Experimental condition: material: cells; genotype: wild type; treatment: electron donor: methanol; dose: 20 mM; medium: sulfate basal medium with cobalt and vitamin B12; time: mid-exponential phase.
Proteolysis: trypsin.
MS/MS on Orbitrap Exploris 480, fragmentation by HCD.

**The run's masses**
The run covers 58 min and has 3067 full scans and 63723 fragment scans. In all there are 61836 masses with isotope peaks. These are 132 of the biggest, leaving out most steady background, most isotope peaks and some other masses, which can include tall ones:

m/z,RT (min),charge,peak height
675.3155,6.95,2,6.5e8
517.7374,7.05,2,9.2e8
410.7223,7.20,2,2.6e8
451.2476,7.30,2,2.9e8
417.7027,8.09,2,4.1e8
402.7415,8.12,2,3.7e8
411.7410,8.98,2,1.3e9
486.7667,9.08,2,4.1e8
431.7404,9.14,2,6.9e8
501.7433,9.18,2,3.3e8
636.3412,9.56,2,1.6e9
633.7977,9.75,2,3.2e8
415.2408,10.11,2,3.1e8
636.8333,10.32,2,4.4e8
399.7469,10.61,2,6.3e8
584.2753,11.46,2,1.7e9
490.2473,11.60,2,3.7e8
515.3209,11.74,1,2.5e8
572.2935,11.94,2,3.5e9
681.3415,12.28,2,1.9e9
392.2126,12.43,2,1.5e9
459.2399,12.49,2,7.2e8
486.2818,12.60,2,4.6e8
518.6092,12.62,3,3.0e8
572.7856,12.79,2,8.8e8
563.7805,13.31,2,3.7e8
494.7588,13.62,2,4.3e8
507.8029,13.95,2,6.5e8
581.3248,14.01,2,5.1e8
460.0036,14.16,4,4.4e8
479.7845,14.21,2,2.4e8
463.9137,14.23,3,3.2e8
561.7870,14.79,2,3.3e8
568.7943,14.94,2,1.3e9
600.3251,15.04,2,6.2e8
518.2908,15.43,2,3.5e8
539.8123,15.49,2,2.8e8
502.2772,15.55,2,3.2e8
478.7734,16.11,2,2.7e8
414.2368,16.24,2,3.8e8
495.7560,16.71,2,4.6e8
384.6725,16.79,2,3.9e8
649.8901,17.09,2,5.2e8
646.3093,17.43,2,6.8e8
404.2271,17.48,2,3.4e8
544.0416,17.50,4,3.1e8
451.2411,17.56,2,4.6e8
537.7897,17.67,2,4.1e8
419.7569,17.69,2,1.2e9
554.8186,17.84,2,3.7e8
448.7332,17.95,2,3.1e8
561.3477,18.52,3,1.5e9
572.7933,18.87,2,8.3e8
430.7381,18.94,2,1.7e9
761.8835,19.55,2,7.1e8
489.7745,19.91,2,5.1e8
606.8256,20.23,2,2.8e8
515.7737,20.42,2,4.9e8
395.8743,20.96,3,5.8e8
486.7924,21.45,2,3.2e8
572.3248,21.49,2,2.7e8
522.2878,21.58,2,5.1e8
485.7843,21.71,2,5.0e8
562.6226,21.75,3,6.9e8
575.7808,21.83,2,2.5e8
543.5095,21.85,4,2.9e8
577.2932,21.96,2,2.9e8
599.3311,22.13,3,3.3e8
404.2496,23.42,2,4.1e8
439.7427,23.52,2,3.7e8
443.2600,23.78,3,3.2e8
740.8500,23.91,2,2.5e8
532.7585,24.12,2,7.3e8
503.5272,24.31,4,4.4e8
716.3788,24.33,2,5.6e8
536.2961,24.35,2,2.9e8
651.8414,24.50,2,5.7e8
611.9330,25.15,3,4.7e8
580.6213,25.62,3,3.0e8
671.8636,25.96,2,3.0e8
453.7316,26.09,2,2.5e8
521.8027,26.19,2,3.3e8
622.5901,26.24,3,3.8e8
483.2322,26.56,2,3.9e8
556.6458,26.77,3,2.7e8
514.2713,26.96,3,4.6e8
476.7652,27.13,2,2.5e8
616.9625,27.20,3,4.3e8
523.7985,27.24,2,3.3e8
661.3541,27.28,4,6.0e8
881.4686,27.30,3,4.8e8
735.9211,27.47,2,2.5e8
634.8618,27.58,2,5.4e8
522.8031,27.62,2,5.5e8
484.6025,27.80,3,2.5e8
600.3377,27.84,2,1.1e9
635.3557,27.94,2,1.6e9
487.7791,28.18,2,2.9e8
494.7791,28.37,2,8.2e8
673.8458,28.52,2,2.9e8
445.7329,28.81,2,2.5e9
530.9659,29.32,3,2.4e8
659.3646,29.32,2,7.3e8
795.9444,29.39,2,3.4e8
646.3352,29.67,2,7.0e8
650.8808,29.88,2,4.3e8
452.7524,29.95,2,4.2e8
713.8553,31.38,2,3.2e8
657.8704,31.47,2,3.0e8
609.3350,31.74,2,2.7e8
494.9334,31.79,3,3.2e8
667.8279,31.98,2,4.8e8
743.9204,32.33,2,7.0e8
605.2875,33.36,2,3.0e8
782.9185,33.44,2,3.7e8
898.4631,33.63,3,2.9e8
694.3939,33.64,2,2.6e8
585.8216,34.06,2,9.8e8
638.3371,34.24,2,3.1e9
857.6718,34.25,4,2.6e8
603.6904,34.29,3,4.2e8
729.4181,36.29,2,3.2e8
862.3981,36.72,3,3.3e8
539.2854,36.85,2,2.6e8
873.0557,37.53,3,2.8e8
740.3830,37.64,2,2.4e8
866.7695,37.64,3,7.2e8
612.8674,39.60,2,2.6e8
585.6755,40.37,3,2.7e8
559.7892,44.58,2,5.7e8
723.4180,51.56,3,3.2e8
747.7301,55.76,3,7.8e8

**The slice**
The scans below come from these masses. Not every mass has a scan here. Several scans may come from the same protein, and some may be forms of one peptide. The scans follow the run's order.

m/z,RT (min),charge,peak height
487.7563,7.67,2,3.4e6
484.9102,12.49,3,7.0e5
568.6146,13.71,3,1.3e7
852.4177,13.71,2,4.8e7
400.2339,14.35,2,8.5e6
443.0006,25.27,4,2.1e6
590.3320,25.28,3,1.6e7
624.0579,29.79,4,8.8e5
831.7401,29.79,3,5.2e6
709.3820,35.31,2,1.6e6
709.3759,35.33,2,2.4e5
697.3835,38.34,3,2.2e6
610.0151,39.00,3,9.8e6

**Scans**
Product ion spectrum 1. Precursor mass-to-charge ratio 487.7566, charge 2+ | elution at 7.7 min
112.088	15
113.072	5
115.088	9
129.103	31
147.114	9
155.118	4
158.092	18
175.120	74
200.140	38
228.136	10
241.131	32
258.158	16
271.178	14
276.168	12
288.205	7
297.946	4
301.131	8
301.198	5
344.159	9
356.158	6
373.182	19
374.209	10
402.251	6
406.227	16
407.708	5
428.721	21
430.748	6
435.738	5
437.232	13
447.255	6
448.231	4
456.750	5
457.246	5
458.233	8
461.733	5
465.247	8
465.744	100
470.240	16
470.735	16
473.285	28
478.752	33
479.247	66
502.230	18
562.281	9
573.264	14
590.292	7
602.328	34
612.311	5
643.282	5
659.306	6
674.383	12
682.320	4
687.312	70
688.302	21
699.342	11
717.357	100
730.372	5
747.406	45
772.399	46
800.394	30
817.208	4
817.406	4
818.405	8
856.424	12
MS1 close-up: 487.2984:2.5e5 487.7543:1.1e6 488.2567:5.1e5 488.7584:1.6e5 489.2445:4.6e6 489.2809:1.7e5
Shortlist:
1. TRDEANIR, 99%
Peaks accounted for:
112.088	15	R-NH3 immonium
113.072	5	none
115.088	9	none
129.103	31	none
147.114	9	none
155.118	4	none
158.092	18	y1-NH3
175.120	74	y1
200.140	38	int NI-CO
228.136	10	int NI
241.131	32	b2-NH3
258.158	16	b2
271.178	14	y2-NH3
276.168	12	none
288.205	7	y2
297.946	4	none
301.131	8	none
301.198	5	none
344.159	9	b6 2+
356.158	6	b3-NH3
373.182	19	b3
374.209	10	none
402.251	6	y3
406.227	16	none
407.708	5	none
428.721	21	y7-NH3 2+
430.748	6	none
435.738	5	none
437.232	13	y7 2+
447.255	6	none
448.231	4	none
456.750	5	none
457.246	5	none
458.233	8	none
461.733	5	none
465.247	8	none
465.744	100	none
470.240	16	none
470.735	16	none
473.285	28	y4
478.752	33	p-H2O 2+
479.247	66	p-NH3 2+
502.230	18	b4
562.281	9	none
573.264	14	b5
590.292	7	none
602.328	34	y5
612.311	5	none
643.282	5	none
659.306	6	none
674.383	12	none
682.320	4	none
687.312	70	b6
688.302	21	none
699.342	11	y6-H2O
717.357	100	y6
730.372	5	none
747.406	45	none
772.399	46	a7
800.394	30	b7
817.208	4	none
817.406	4	none
818.405	8	none
856.424	12	y7-NH3

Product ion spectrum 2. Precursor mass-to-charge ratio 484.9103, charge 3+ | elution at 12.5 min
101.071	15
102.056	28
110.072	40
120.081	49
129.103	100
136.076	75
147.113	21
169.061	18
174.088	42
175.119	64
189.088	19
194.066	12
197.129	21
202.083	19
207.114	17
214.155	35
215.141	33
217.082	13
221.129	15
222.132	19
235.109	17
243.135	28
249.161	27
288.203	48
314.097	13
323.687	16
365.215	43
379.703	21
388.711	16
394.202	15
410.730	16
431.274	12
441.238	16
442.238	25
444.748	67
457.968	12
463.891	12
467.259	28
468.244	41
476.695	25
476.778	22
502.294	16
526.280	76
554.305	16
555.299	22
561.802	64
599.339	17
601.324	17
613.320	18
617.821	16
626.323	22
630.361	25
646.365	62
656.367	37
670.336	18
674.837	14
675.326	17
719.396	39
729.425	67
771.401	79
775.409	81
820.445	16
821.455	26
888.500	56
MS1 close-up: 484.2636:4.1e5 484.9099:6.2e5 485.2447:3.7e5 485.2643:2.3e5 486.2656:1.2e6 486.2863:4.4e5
Shortlist:
1. NSEAYLESQQKR, 99%
Peaks accounted for:
101.071	15	Q immonium
102.056	28	E immonium
110.072	40	none
120.081	49	none
129.103	100	none
136.076	75	Y immonium
147.113	21	none
169.061	18	none
174.088	42	a2
175.119	64	y1
189.088	19	none
194.066	12	none
197.129	21	none
202.083	19	b2
207.114	17	none
214.155	35	none
215.141	33	none
217.082	13	none
221.129	15	none
222.132	19	none
235.109	17	none
243.135	28	none
249.161	27	none
288.203	48	none
314.097	13	b3-NH3
323.687	16	y5 2+
365.215	43	none
379.703	21	none
388.711	16	none
394.202	15	none
410.730	16	none
431.274	12	y3
441.238	16	none
442.238	25	none
444.748	67	y7 2+
457.968	12	none
463.891	12	none
467.259	28	none
468.244	41	none
476.695	25	none
476.778	22	none
502.294	16	none
526.280	76	y8 2+
554.305	16	none
555.299	22	none
561.802	64	y9 2+
599.339	17	none
601.324	17	none
613.320	18	none
617.821	16	none
626.323	22	y10 2+
630.361	25	none
646.365	62	y5
656.367	37	none
670.336	18	none
674.837	14	none
675.326	17	none
719.396	39	none
729.425	67	none
771.401	79	none
775.409	81	y6
820.445	16	none
821.455	26	none
888.500	56	y7

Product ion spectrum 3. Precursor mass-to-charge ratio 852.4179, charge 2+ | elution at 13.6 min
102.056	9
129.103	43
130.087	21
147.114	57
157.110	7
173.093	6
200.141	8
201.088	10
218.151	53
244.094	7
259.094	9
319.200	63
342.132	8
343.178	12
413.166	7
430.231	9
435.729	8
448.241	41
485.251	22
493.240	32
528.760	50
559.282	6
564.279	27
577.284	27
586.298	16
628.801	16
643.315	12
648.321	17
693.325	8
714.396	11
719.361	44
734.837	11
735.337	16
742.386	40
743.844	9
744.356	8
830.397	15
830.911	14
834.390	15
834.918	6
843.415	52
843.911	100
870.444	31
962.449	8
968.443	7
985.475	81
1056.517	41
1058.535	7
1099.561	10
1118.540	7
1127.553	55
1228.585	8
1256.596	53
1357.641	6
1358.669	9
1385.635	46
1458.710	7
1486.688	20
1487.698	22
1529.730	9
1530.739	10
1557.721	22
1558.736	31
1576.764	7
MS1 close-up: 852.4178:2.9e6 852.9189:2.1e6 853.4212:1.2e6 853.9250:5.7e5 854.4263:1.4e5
Shortlist:
1. RGEAATGVQDAAEETAK, 99%
Peaks accounted for:
102.056	9	E immonium
129.103	43	y1-H2O
130.087	21	y1-NH3
147.114	57	y1
157.110	7	none
173.093	6	int AT
200.141	8	y2-H2O
201.088	10	int EA
218.151	53	y2
244.094	7	int QD
259.094	9	int EE
319.200	63	y3
342.132	8	none
343.178	12	b3
413.166	7	none
430.231	9	y4-H2O
435.729	8	b9 2+
448.241	41	y4
485.251	22	b5
493.240	32	b10 2+
528.760	50	b11 2+
559.282	6	y5-H2O
564.279	27	b12 2+
577.284	27	y5
586.298	16	b6
628.801	16	b13 2+
643.315	12	b7
648.321	17	y6
693.325	8	b14 2+
714.396	11	a8
719.361	44	y7
734.837	11	b15-H2O 2+
735.337	16	b15-NH3 2+
742.386	40	b8
743.844	9	b15 2+
744.356	8	none
830.397	15	none
830.911	14	none
834.390	15	y8
834.918	6	none
843.415	52	p-H2O 2+
843.911	100	p-NH3 2+
870.444	31	b9
962.449	8	y9
968.443	7	b10-NH3
985.475	81	b10
1056.517	41	b11
1058.535	7	none
1099.561	10	a12
1118.540	7	y11
1127.553	55	b12
1228.585	8	none
1256.596	53	b13
1357.641	6	a14
1358.669	9	none
1385.635	46	b14
1458.710	7	none
1486.688	20	b15
1487.698	22	b15 M+1
1529.730	9	y16-H2O
1530.739	10	y16-H2O M+1
1557.721	22	b16
1558.736	31	b16 M+1
1576.764	7	none

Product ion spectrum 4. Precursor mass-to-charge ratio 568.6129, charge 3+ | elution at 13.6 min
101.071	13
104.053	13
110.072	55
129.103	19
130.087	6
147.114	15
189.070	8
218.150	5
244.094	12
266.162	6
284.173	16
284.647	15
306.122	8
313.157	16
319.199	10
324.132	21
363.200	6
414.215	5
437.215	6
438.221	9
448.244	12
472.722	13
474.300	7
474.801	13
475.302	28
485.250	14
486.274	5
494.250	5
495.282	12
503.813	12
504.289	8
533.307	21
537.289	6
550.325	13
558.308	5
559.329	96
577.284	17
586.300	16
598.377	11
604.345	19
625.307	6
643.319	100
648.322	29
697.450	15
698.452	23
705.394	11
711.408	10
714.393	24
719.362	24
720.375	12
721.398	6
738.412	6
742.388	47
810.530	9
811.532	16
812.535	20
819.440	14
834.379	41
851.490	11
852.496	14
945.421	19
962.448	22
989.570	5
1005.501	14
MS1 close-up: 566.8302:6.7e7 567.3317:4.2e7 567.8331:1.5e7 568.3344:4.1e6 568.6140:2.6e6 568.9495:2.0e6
The same neutral mass as scan 3, at another charge and at about the same time. Shared peaks include scan 3's y2, y3, y4, y5, y6, y7, y8 and y9.
Shortlist:
1. RGEAATGVQDAAEETAK, 99%
Peaks accounted for:
101.071	13	Q immonium
104.053	13	none
110.072	55	none
129.103	19	y1-H2O
130.087	6	y1-NH3
147.114	15	y1
189.070	8	none
218.150	5	y2
244.094	12	none
266.162	6	none
284.173	16	none
284.647	15	b6-H2O 2+
306.122	8	none
313.157	16	b7-H2O 2+
319.199	10	y3
324.132	21	none
363.200	6	none
414.215	5	b4
437.215	6	none
438.221	9	none
448.244	12	y4
472.722	13	y9-H2O 2+
474.300	7	none
474.801	13	none
475.302	28	none
485.250	14	b5
486.274	5	none
494.250	5	none
495.282	12	none
503.813	12	none
504.289	8	none
533.307	21	none
537.289	6	none
550.325	13	none
558.308	5	none
559.329	96	none
577.284	17	y5
586.300	16	b6
598.377	11	none
604.345	19	none
625.307	6	b7-H2O
643.319	100	b7
648.322	29	y6
697.450	15	none
698.452	23	none
705.394	11	none
711.408	10	none
714.393	24	a8
719.362	24	y7
720.375	12	none
721.398	6	none
738.412	6	none
742.388	47	b8
810.530	9	none
811.532	16	none
812.535	20	none
819.440	14	none
834.379	41	y8
851.490	11	none
852.496	14	none
945.421	19	y9-NH3
962.448	22	y9
989.570	5	none
1005.501	14	none

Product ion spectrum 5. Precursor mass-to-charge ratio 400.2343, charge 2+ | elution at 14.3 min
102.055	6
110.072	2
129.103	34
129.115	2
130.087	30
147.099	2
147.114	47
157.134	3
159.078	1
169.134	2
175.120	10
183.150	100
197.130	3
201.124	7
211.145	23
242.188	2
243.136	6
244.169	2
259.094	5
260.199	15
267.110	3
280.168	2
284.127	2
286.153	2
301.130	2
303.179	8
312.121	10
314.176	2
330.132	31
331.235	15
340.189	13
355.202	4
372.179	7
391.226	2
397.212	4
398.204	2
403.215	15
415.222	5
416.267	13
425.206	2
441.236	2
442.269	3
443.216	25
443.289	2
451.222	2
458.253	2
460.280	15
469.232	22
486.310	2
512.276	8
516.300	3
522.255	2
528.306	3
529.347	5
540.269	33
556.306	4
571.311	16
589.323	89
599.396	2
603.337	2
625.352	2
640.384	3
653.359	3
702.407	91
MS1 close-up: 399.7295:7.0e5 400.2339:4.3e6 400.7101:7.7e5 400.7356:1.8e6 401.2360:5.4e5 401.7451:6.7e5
Shortlist:
1. PIEEAIK, 99%
Peaks accounted for:
102.055	6	E immonium
110.072	2	none
129.103	34	y1-H2O
129.115	2	none
130.087	30	y1-NH3
147.099	2	none
147.114	47	y1
157.134	3	none
159.078	1	none
169.134	2	none
175.120	10	none
183.150	100	a2
197.130	3	none
201.124	7	none
211.145	23	b2
242.188	2	y2-H2O
243.136	6	int IE
244.169	2	none
259.094	5	int EE
260.199	15	y2
267.110	3	none
280.168	2	none
284.127	2	none
286.153	2	none
301.130	2	none
303.179	8	none
312.121	10	int EEA-H2O
314.176	2	int EAI
330.132	31	int EEA
331.235	15	y3
340.189	13	b3
355.202	4	none
372.179	7	int IEE
391.226	2	p-H2O 2+
397.212	4	none
398.204	2	none
403.215	15	none
415.222	5	none
416.267	13	none
425.206	2	none
441.236	2	a4
442.269	3	y4-H2O
443.216	25	int IEEA
443.289	2	none
451.222	2	b4-H2O
458.253	2	none
460.280	15	y4
469.232	22	b4
486.310	2	none
512.276	8	a5
516.300	3	none
522.255	2	b5-H2O
528.306	3	none
529.347	5	none
540.269	33	b5
556.306	4	none
571.311	16	y5-H2O
589.323	89	y5
599.396	2	none
603.337	2	none
625.352	2	none
640.384	3	none
653.359	3	b6
702.407	91	y6

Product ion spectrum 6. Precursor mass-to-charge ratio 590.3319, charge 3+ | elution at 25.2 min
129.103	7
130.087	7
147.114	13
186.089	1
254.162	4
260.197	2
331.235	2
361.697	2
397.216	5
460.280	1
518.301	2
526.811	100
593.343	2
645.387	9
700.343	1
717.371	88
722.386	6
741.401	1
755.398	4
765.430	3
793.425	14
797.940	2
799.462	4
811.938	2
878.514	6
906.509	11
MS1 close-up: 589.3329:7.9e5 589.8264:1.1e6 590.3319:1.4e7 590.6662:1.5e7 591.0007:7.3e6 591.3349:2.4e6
Compared with scan 5, the neutral mass is about 969.52 Da heavier. Recurring here: that scan's y1, y2, y3 and y4.
Shortlist:
1. GQLFRDPRPIEEAIK, 98%
Peaks accounted for:
129.103	7	y1-H2O
130.087	7	y1-NH3
147.114	13	y1
186.089	1	b2
254.162	4	int PR
260.197	2	y2
331.235	2	y3
361.697	2	none
397.216	5	none
460.280	1	y4
518.301	2	y9-NH3 2+
526.811	100	y9 2+
593.343	2	int PRPIE
645.387	9	none
700.343	1	b6-NH3
717.371	88	b6
722.386	6	int PRPIEE
741.401	1	none
755.398	4	b13 2+
765.430	3	none
793.425	14	none
797.940	2	none
799.462	4	y7
811.938	2	b14 2+
878.514	6	none
906.509	11	none

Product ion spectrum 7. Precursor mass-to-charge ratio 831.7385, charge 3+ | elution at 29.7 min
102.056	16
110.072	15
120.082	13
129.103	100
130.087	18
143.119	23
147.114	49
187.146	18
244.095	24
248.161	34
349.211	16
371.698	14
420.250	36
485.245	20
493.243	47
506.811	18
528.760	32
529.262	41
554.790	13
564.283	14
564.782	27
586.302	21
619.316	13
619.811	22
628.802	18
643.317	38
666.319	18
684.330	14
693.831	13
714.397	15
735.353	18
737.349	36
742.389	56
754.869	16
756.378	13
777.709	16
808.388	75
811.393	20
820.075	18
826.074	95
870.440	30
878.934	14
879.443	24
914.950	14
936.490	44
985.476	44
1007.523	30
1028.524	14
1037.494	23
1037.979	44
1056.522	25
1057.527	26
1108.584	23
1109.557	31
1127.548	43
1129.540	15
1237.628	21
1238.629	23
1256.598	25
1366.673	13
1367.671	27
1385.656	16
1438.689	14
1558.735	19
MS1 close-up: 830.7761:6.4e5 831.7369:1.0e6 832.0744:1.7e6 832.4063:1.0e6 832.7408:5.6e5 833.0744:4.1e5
Relative to scan 3, the neutral mass is about 789.37 Da heavier. Recurring here: scan 3's b11, b11 2+, b12, b12 2+, b13, b13 2+, b14 and y1. Shifted by that mass: scan 3's y2 to 1007.52 (y10 here), y3 to 1108.58 (y11 here), y4 to 1237.63 (y12 here), y5 to 1366.67 (y13 here).
Shortlist:
1. RGEAATGVQDAAEETAKAAMDATTK, 99%
Peaks accounted for:
102.056	16	E immonium
110.072	15	none
120.082	13	none
129.103	100	y1-H2O
130.087	18	y1-NH3
143.119	23	none
147.114	49	y1
187.146	18	none
244.095	24	int QD
248.161	34	y2
349.211	16	y3
371.698	14	b8 2+
420.250	36	y4
485.245	20	b5
493.243	47	b10 2+
506.811	18	none
528.760	32	b11 2+
529.262	41	b11 2+ M+1
554.790	13	y11 2+
564.283	14	b12 2+
564.782	27	none
586.302	21	b6
619.316	13	y12 2+
619.811	22	none
628.802	18	b13 2+
643.317	38	b7
666.319	18	y6
684.330	14	b14-H2O 2+
693.831	13	none
714.397	15	a8
735.353	18	none
737.349	36	y7
742.389	56	b8
754.869	16	y15 2+
756.378	13	none
777.709	16	none
808.388	75	y8
811.393	20	none
820.075	18	none
826.074	95	p-NH3 3+
870.440	30	b9
878.934	14	b18 2+
879.443	24	b18 2+ M+1
914.950	14	none
936.490	44	y9
985.476	44	b10
1007.523	30	y10
1028.524	14	a11
1037.494	23	b21 2+
1037.979	44	none
1056.522	25	b11
1057.527	26	b11 M+1
1108.584	23	y11
1109.557	31	b12-H2O
1127.548	43	b12
1129.540	15	none
1237.628	21	y12
1238.629	23	y12 M+1
1256.598	25	b13
1366.673	13	y13
1367.671	27	none
1385.656	16	b14
1438.689	14	none
1558.735	19	none

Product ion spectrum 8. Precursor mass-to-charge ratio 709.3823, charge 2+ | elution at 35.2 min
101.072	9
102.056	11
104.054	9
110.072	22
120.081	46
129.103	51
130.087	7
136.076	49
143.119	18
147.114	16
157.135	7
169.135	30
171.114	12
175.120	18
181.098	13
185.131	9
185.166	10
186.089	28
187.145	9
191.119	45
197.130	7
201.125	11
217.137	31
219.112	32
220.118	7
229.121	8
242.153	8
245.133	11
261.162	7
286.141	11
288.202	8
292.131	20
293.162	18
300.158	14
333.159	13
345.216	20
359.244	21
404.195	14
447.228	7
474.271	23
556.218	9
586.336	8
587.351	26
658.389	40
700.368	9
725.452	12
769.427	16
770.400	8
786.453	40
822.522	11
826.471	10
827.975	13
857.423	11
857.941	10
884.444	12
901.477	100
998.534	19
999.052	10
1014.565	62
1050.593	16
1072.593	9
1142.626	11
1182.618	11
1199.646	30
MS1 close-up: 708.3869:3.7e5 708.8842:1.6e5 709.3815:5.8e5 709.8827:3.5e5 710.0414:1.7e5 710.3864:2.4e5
Shortlist:
1. AFGQLDQAIDAIR, 99%
Peaks accounted for:
101.072	9	Q immonium
102.056	11	none
104.054	9	none
110.072	22	none
120.081	46	F immonium
129.103	51	none
130.087	7	none
136.076	49	none
143.119	18	none
147.114	16	none
157.135	7	int AI-CO
169.135	30	none
171.114	12	none
175.120	18	y1
181.098	13	none
185.131	9	int AI
185.166	10	none
186.089	28	int GQ
187.145	9	none
191.119	45	a2
197.130	7	none
201.125	11	int LD-CO
217.137	31	none
219.112	32	b2
220.118	7	b2 M+1
229.121	8	int LD
242.153	8	int QL
245.133	11	none
261.162	7	none
286.141	11	none
288.202	8	y2
292.131	20	none
293.162	18	none
300.158	14	int AID
333.159	13	int FGQ
345.216	20	none
359.244	21	y3
404.195	14	b4
447.228	7	none
474.271	23	y4
556.218	9	none
586.336	8	none
587.351	26	y5
658.389	40	y6
700.368	9	p-H2O 2+
725.452	12	none
769.427	16	y7-NH3
770.400	8	none
786.453	40	y7
822.522	11	none
826.471	10	none
827.975	13	none
857.423	11	none
857.941	10	none
884.444	12	y8-NH3
901.477	100	y8
998.534	19	none
999.052	10	none
1014.565	62	y9
1050.593	16	none
1072.593	9	none
1142.626	11	y10
1182.618	11	y11-NH3
1199.646	30	y11

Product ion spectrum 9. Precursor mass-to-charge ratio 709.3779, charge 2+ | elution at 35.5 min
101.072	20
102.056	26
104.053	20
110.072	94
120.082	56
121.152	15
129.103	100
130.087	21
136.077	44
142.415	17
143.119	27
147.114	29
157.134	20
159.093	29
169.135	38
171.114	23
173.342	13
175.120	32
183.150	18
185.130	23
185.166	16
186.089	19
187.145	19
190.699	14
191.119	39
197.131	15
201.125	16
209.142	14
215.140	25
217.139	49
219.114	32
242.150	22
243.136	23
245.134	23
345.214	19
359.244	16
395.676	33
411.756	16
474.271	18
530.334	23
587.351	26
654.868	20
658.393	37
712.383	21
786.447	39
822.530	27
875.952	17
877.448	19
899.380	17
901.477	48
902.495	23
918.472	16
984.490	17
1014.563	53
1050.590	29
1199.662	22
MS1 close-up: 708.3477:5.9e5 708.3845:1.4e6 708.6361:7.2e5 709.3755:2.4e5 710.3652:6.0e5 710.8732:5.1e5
Same precursor as scan 8 and at about the same time. Shared peaks include scan 8's y3, y4, y5, y6, y7, y8, y9 and y11.
Shortlist:
1. AFGQLDQAIDAIR, 99%
Peaks accounted for:
101.072	20	Q immonium
102.056	26	none
104.053	20	none
110.072	94	none
120.082	56	F immonium
121.152	15	none
129.103	100	none
130.087	21	none
136.077	44	none
142.415	17	none
143.119	27	none
147.114	29	none
157.134	20	none
159.093	29	none
169.135	38	none
171.114	23	none
173.342	13	none
175.120	32	y1
183.150	18	none
185.130	23	none
185.166	16	none
186.089	19	none
187.145	19	none
190.699	14	none
191.119	39	a2
197.131	15	none
201.125	16	none
209.142	14	none
215.140	25	none
217.139	49	none
219.114	32	b2
242.150	22	none
243.136	23	none
245.134	23	none
345.214	19	none
359.244	16	y3
395.676	33	none
411.756	16	none
474.271	18	y4
530.334	23	none
587.351	26	y5
654.868	20	none
658.393	37	y6
712.383	21	none
786.447	39	y7
822.530	27	none
875.952	17	none
877.448	19	none
899.380	17	none
901.477	48	y8
902.495	23	none
918.472	16	none
984.490	17	none
1014.563	53	y9
1050.590	29	none
1199.662	22	y11

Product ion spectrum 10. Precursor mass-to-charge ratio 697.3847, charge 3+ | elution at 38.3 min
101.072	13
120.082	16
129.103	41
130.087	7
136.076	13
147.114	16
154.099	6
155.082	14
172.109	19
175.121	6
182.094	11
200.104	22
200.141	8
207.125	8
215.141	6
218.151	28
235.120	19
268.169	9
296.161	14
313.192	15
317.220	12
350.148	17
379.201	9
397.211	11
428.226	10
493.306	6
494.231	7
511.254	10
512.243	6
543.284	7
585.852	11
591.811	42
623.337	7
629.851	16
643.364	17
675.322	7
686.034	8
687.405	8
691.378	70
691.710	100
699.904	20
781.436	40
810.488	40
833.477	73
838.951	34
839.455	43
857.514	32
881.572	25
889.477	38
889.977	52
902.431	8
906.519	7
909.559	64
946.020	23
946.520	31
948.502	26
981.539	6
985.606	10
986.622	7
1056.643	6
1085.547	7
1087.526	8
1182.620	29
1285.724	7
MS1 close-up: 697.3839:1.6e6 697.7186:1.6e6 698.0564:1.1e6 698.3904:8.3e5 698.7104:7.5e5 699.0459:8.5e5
Shortlist:
1. QALTDYLDNAKGLQELVAK, 90%
Peaks accounted for:
101.072	13	a1
120.082	16	none
129.103	41	y1-H2O
130.087	7	y1-NH3
136.076	13	Y immonium
147.114	16	y1
154.099	6	none
155.082	14	none
172.109	19	a2
175.121	6	none
182.094	11	b2-H2O
200.104	22	b2
200.141	8	y2-H2O
207.125	8	none
215.141	6	int LT
218.151	28	y2
235.120	19	none
268.169	9	none
296.161	14	b3-NH3
313.192	15	b3
317.220	12	y3
350.148	17	none
379.201	9	none
397.211	11	b4-NH3
428.226	10	none
493.306	6	y9 2+
494.231	7	none
511.254	10	b5-H2O
512.243	6	b5-NH3
543.284	7	none
585.852	11	y11 2+
591.811	42	none
623.337	7	none
629.851	16	none
643.364	17	y12 2+
675.322	7	none
686.034	8	none
687.405	8	y6
691.378	70	p-H2O 3+
691.710	100	p-NH3 3+
699.904	20	y13 2+
781.436	40	y14 2+
810.488	40	none
833.477	73	none
838.951	34	y15 2+
839.455	43	y15 2+ M+1
857.514	32	y8
881.572	25	none
889.477	38	y16 2+
889.977	52	y16 2+ M+1
902.431	8	b8-H2O
906.519	7	none
909.559	64	none
946.020	23	y17 2+
946.520	31	y17 2+ M+1
948.502	26	none
981.539	6	y18 2+
985.606	10	y9
986.622	7	none
1056.643	6	y10
1085.547	7	none
1087.526	8	b10-H2O
1182.620	29	none
1285.724	7	y12
Likely interfering peptide: RGVDVLGIVPHDPIMFAVR (3+), giving y1 175.12, b4 428.23, y5 623.34, b8 810.49, y7 833.48, b9 909.56, y8 948.50, y10 1182.62

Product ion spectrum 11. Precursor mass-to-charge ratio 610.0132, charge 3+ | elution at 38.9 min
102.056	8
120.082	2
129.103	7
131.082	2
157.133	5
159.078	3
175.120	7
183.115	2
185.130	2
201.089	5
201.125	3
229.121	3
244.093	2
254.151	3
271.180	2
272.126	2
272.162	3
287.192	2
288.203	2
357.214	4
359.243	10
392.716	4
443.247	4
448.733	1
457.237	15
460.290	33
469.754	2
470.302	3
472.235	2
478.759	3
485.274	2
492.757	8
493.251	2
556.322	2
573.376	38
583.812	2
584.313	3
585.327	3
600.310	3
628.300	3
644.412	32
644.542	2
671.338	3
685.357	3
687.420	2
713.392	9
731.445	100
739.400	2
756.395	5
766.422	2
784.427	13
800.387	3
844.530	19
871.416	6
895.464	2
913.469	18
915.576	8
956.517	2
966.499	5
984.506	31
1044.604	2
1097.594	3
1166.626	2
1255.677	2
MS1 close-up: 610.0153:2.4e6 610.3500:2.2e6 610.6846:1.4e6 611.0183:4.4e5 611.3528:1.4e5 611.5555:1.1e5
Shortlist:
1. IDKIDGAAEAISAITAIR, 99%
Peaks accounted for:
102.056	8	E immonium
120.082	2	none
129.103	7	none
131.082	2	int SA-CO
157.133	5	int AI-CO
159.078	3	int SA
175.120	7	y1
183.115	2	none
185.130	2	int AI
201.089	5	int AE
201.125	3	a2
229.121	3	b2
244.093	2	int DGA
254.151	3	int AIS-H2O
271.180	2	y2-NH3
272.126	2	int AAE
272.162	3	int AIS
287.192	2	y5 2+
288.203	2	y2
357.214	4	b3
359.243	10	y3
392.716	4	b8 2+
443.247	4	none
448.733	1	none
457.237	15	b9 2+
460.290	33	y4
469.754	2	none
470.302	3	b4
472.235	2	none
478.759	3	none
485.274	2	none
492.757	8	b10 2+
493.251	2	none
556.322	2	none
573.376	38	y5
583.812	2	b12-H2O 2+
584.313	3	b12-H2O 2+ M+1
585.327	3	b5
600.310	3	none
628.300	3	none
644.412	32	y6
644.542	2	none
671.338	3	none
685.357	3	none
687.420	2	none
713.392	9	b7
731.445	100	y7
739.400	2	none
756.395	5	none
766.422	2	b8-H2O
784.427	13	b8
800.387	3	none
844.530	19	y8
871.416	6	none
895.464	2	b9-H2O
913.469	18	b9
915.576	8	y9
956.517	2	a10
966.499	5	b10-H2O
984.506	31	b10
1044.604	2	y10
1097.594	3	b11
1166.626	2	b12-H2O
1255.677	2	none

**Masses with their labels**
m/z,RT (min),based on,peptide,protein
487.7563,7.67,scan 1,TRDEANIR,Chemotaxis protein (A0A4P6HLF4)
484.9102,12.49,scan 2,NSEAYLESQQKR,Chemotaxis protein (A0A4P6HLF4)
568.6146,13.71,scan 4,RGEAATGVQDAAEETAK,Chemotaxis protein (A0A4P6HLF4)
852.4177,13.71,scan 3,RGEAATGVQDAAEETAK,Chemotaxis protein (A0A4P6HLF4)
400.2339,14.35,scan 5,PIEEAIK,Chemotaxis protein (A0A4P6HLF4)
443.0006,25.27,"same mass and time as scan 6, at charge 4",GQLFRDPRPIEEAIK,Chemotaxis protein (A0A4P6HLF4)
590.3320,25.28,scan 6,GQLFRDPRPIEEAIK,Chemotaxis protein (A0A4P6HLF4)
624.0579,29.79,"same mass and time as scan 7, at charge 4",RGEAATGVQDAAEETAKAAMDATTK,Chemotaxis protein (A0A4P6HLF4)
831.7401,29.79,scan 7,RGEAATGVQDAAEETAKAAMDATTK,Chemotaxis protein (A0A4P6HLF4)
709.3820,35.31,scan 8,AFGQLDQAIDAIR,Chemotaxis protein (A0A4P6HLF4)
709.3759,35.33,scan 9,AFGQLDQAIDAIR,Chemotaxis protein (A0A4P6HLF4)
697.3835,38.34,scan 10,QALTDYLDNAKGLQELVAK,Chemotaxis protein (A0A4P6HLF4)
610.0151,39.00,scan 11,IDKIDGAAEAISAITAIR,Chemotaxis protein (A0A4P6HLF4)

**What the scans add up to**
- Scans 1, 2, 3, 4, 5, 6, 7, 8, 9, 10 and 11: 9 peptides of Chemotaxis protein (C3Y92_12585, A0A4P6HLF4, Solidesulfovibrio carbinolicus). These scans cover residues 154-165, 183-200, 206-233, 236-243 and 257-300 of its 677 residues.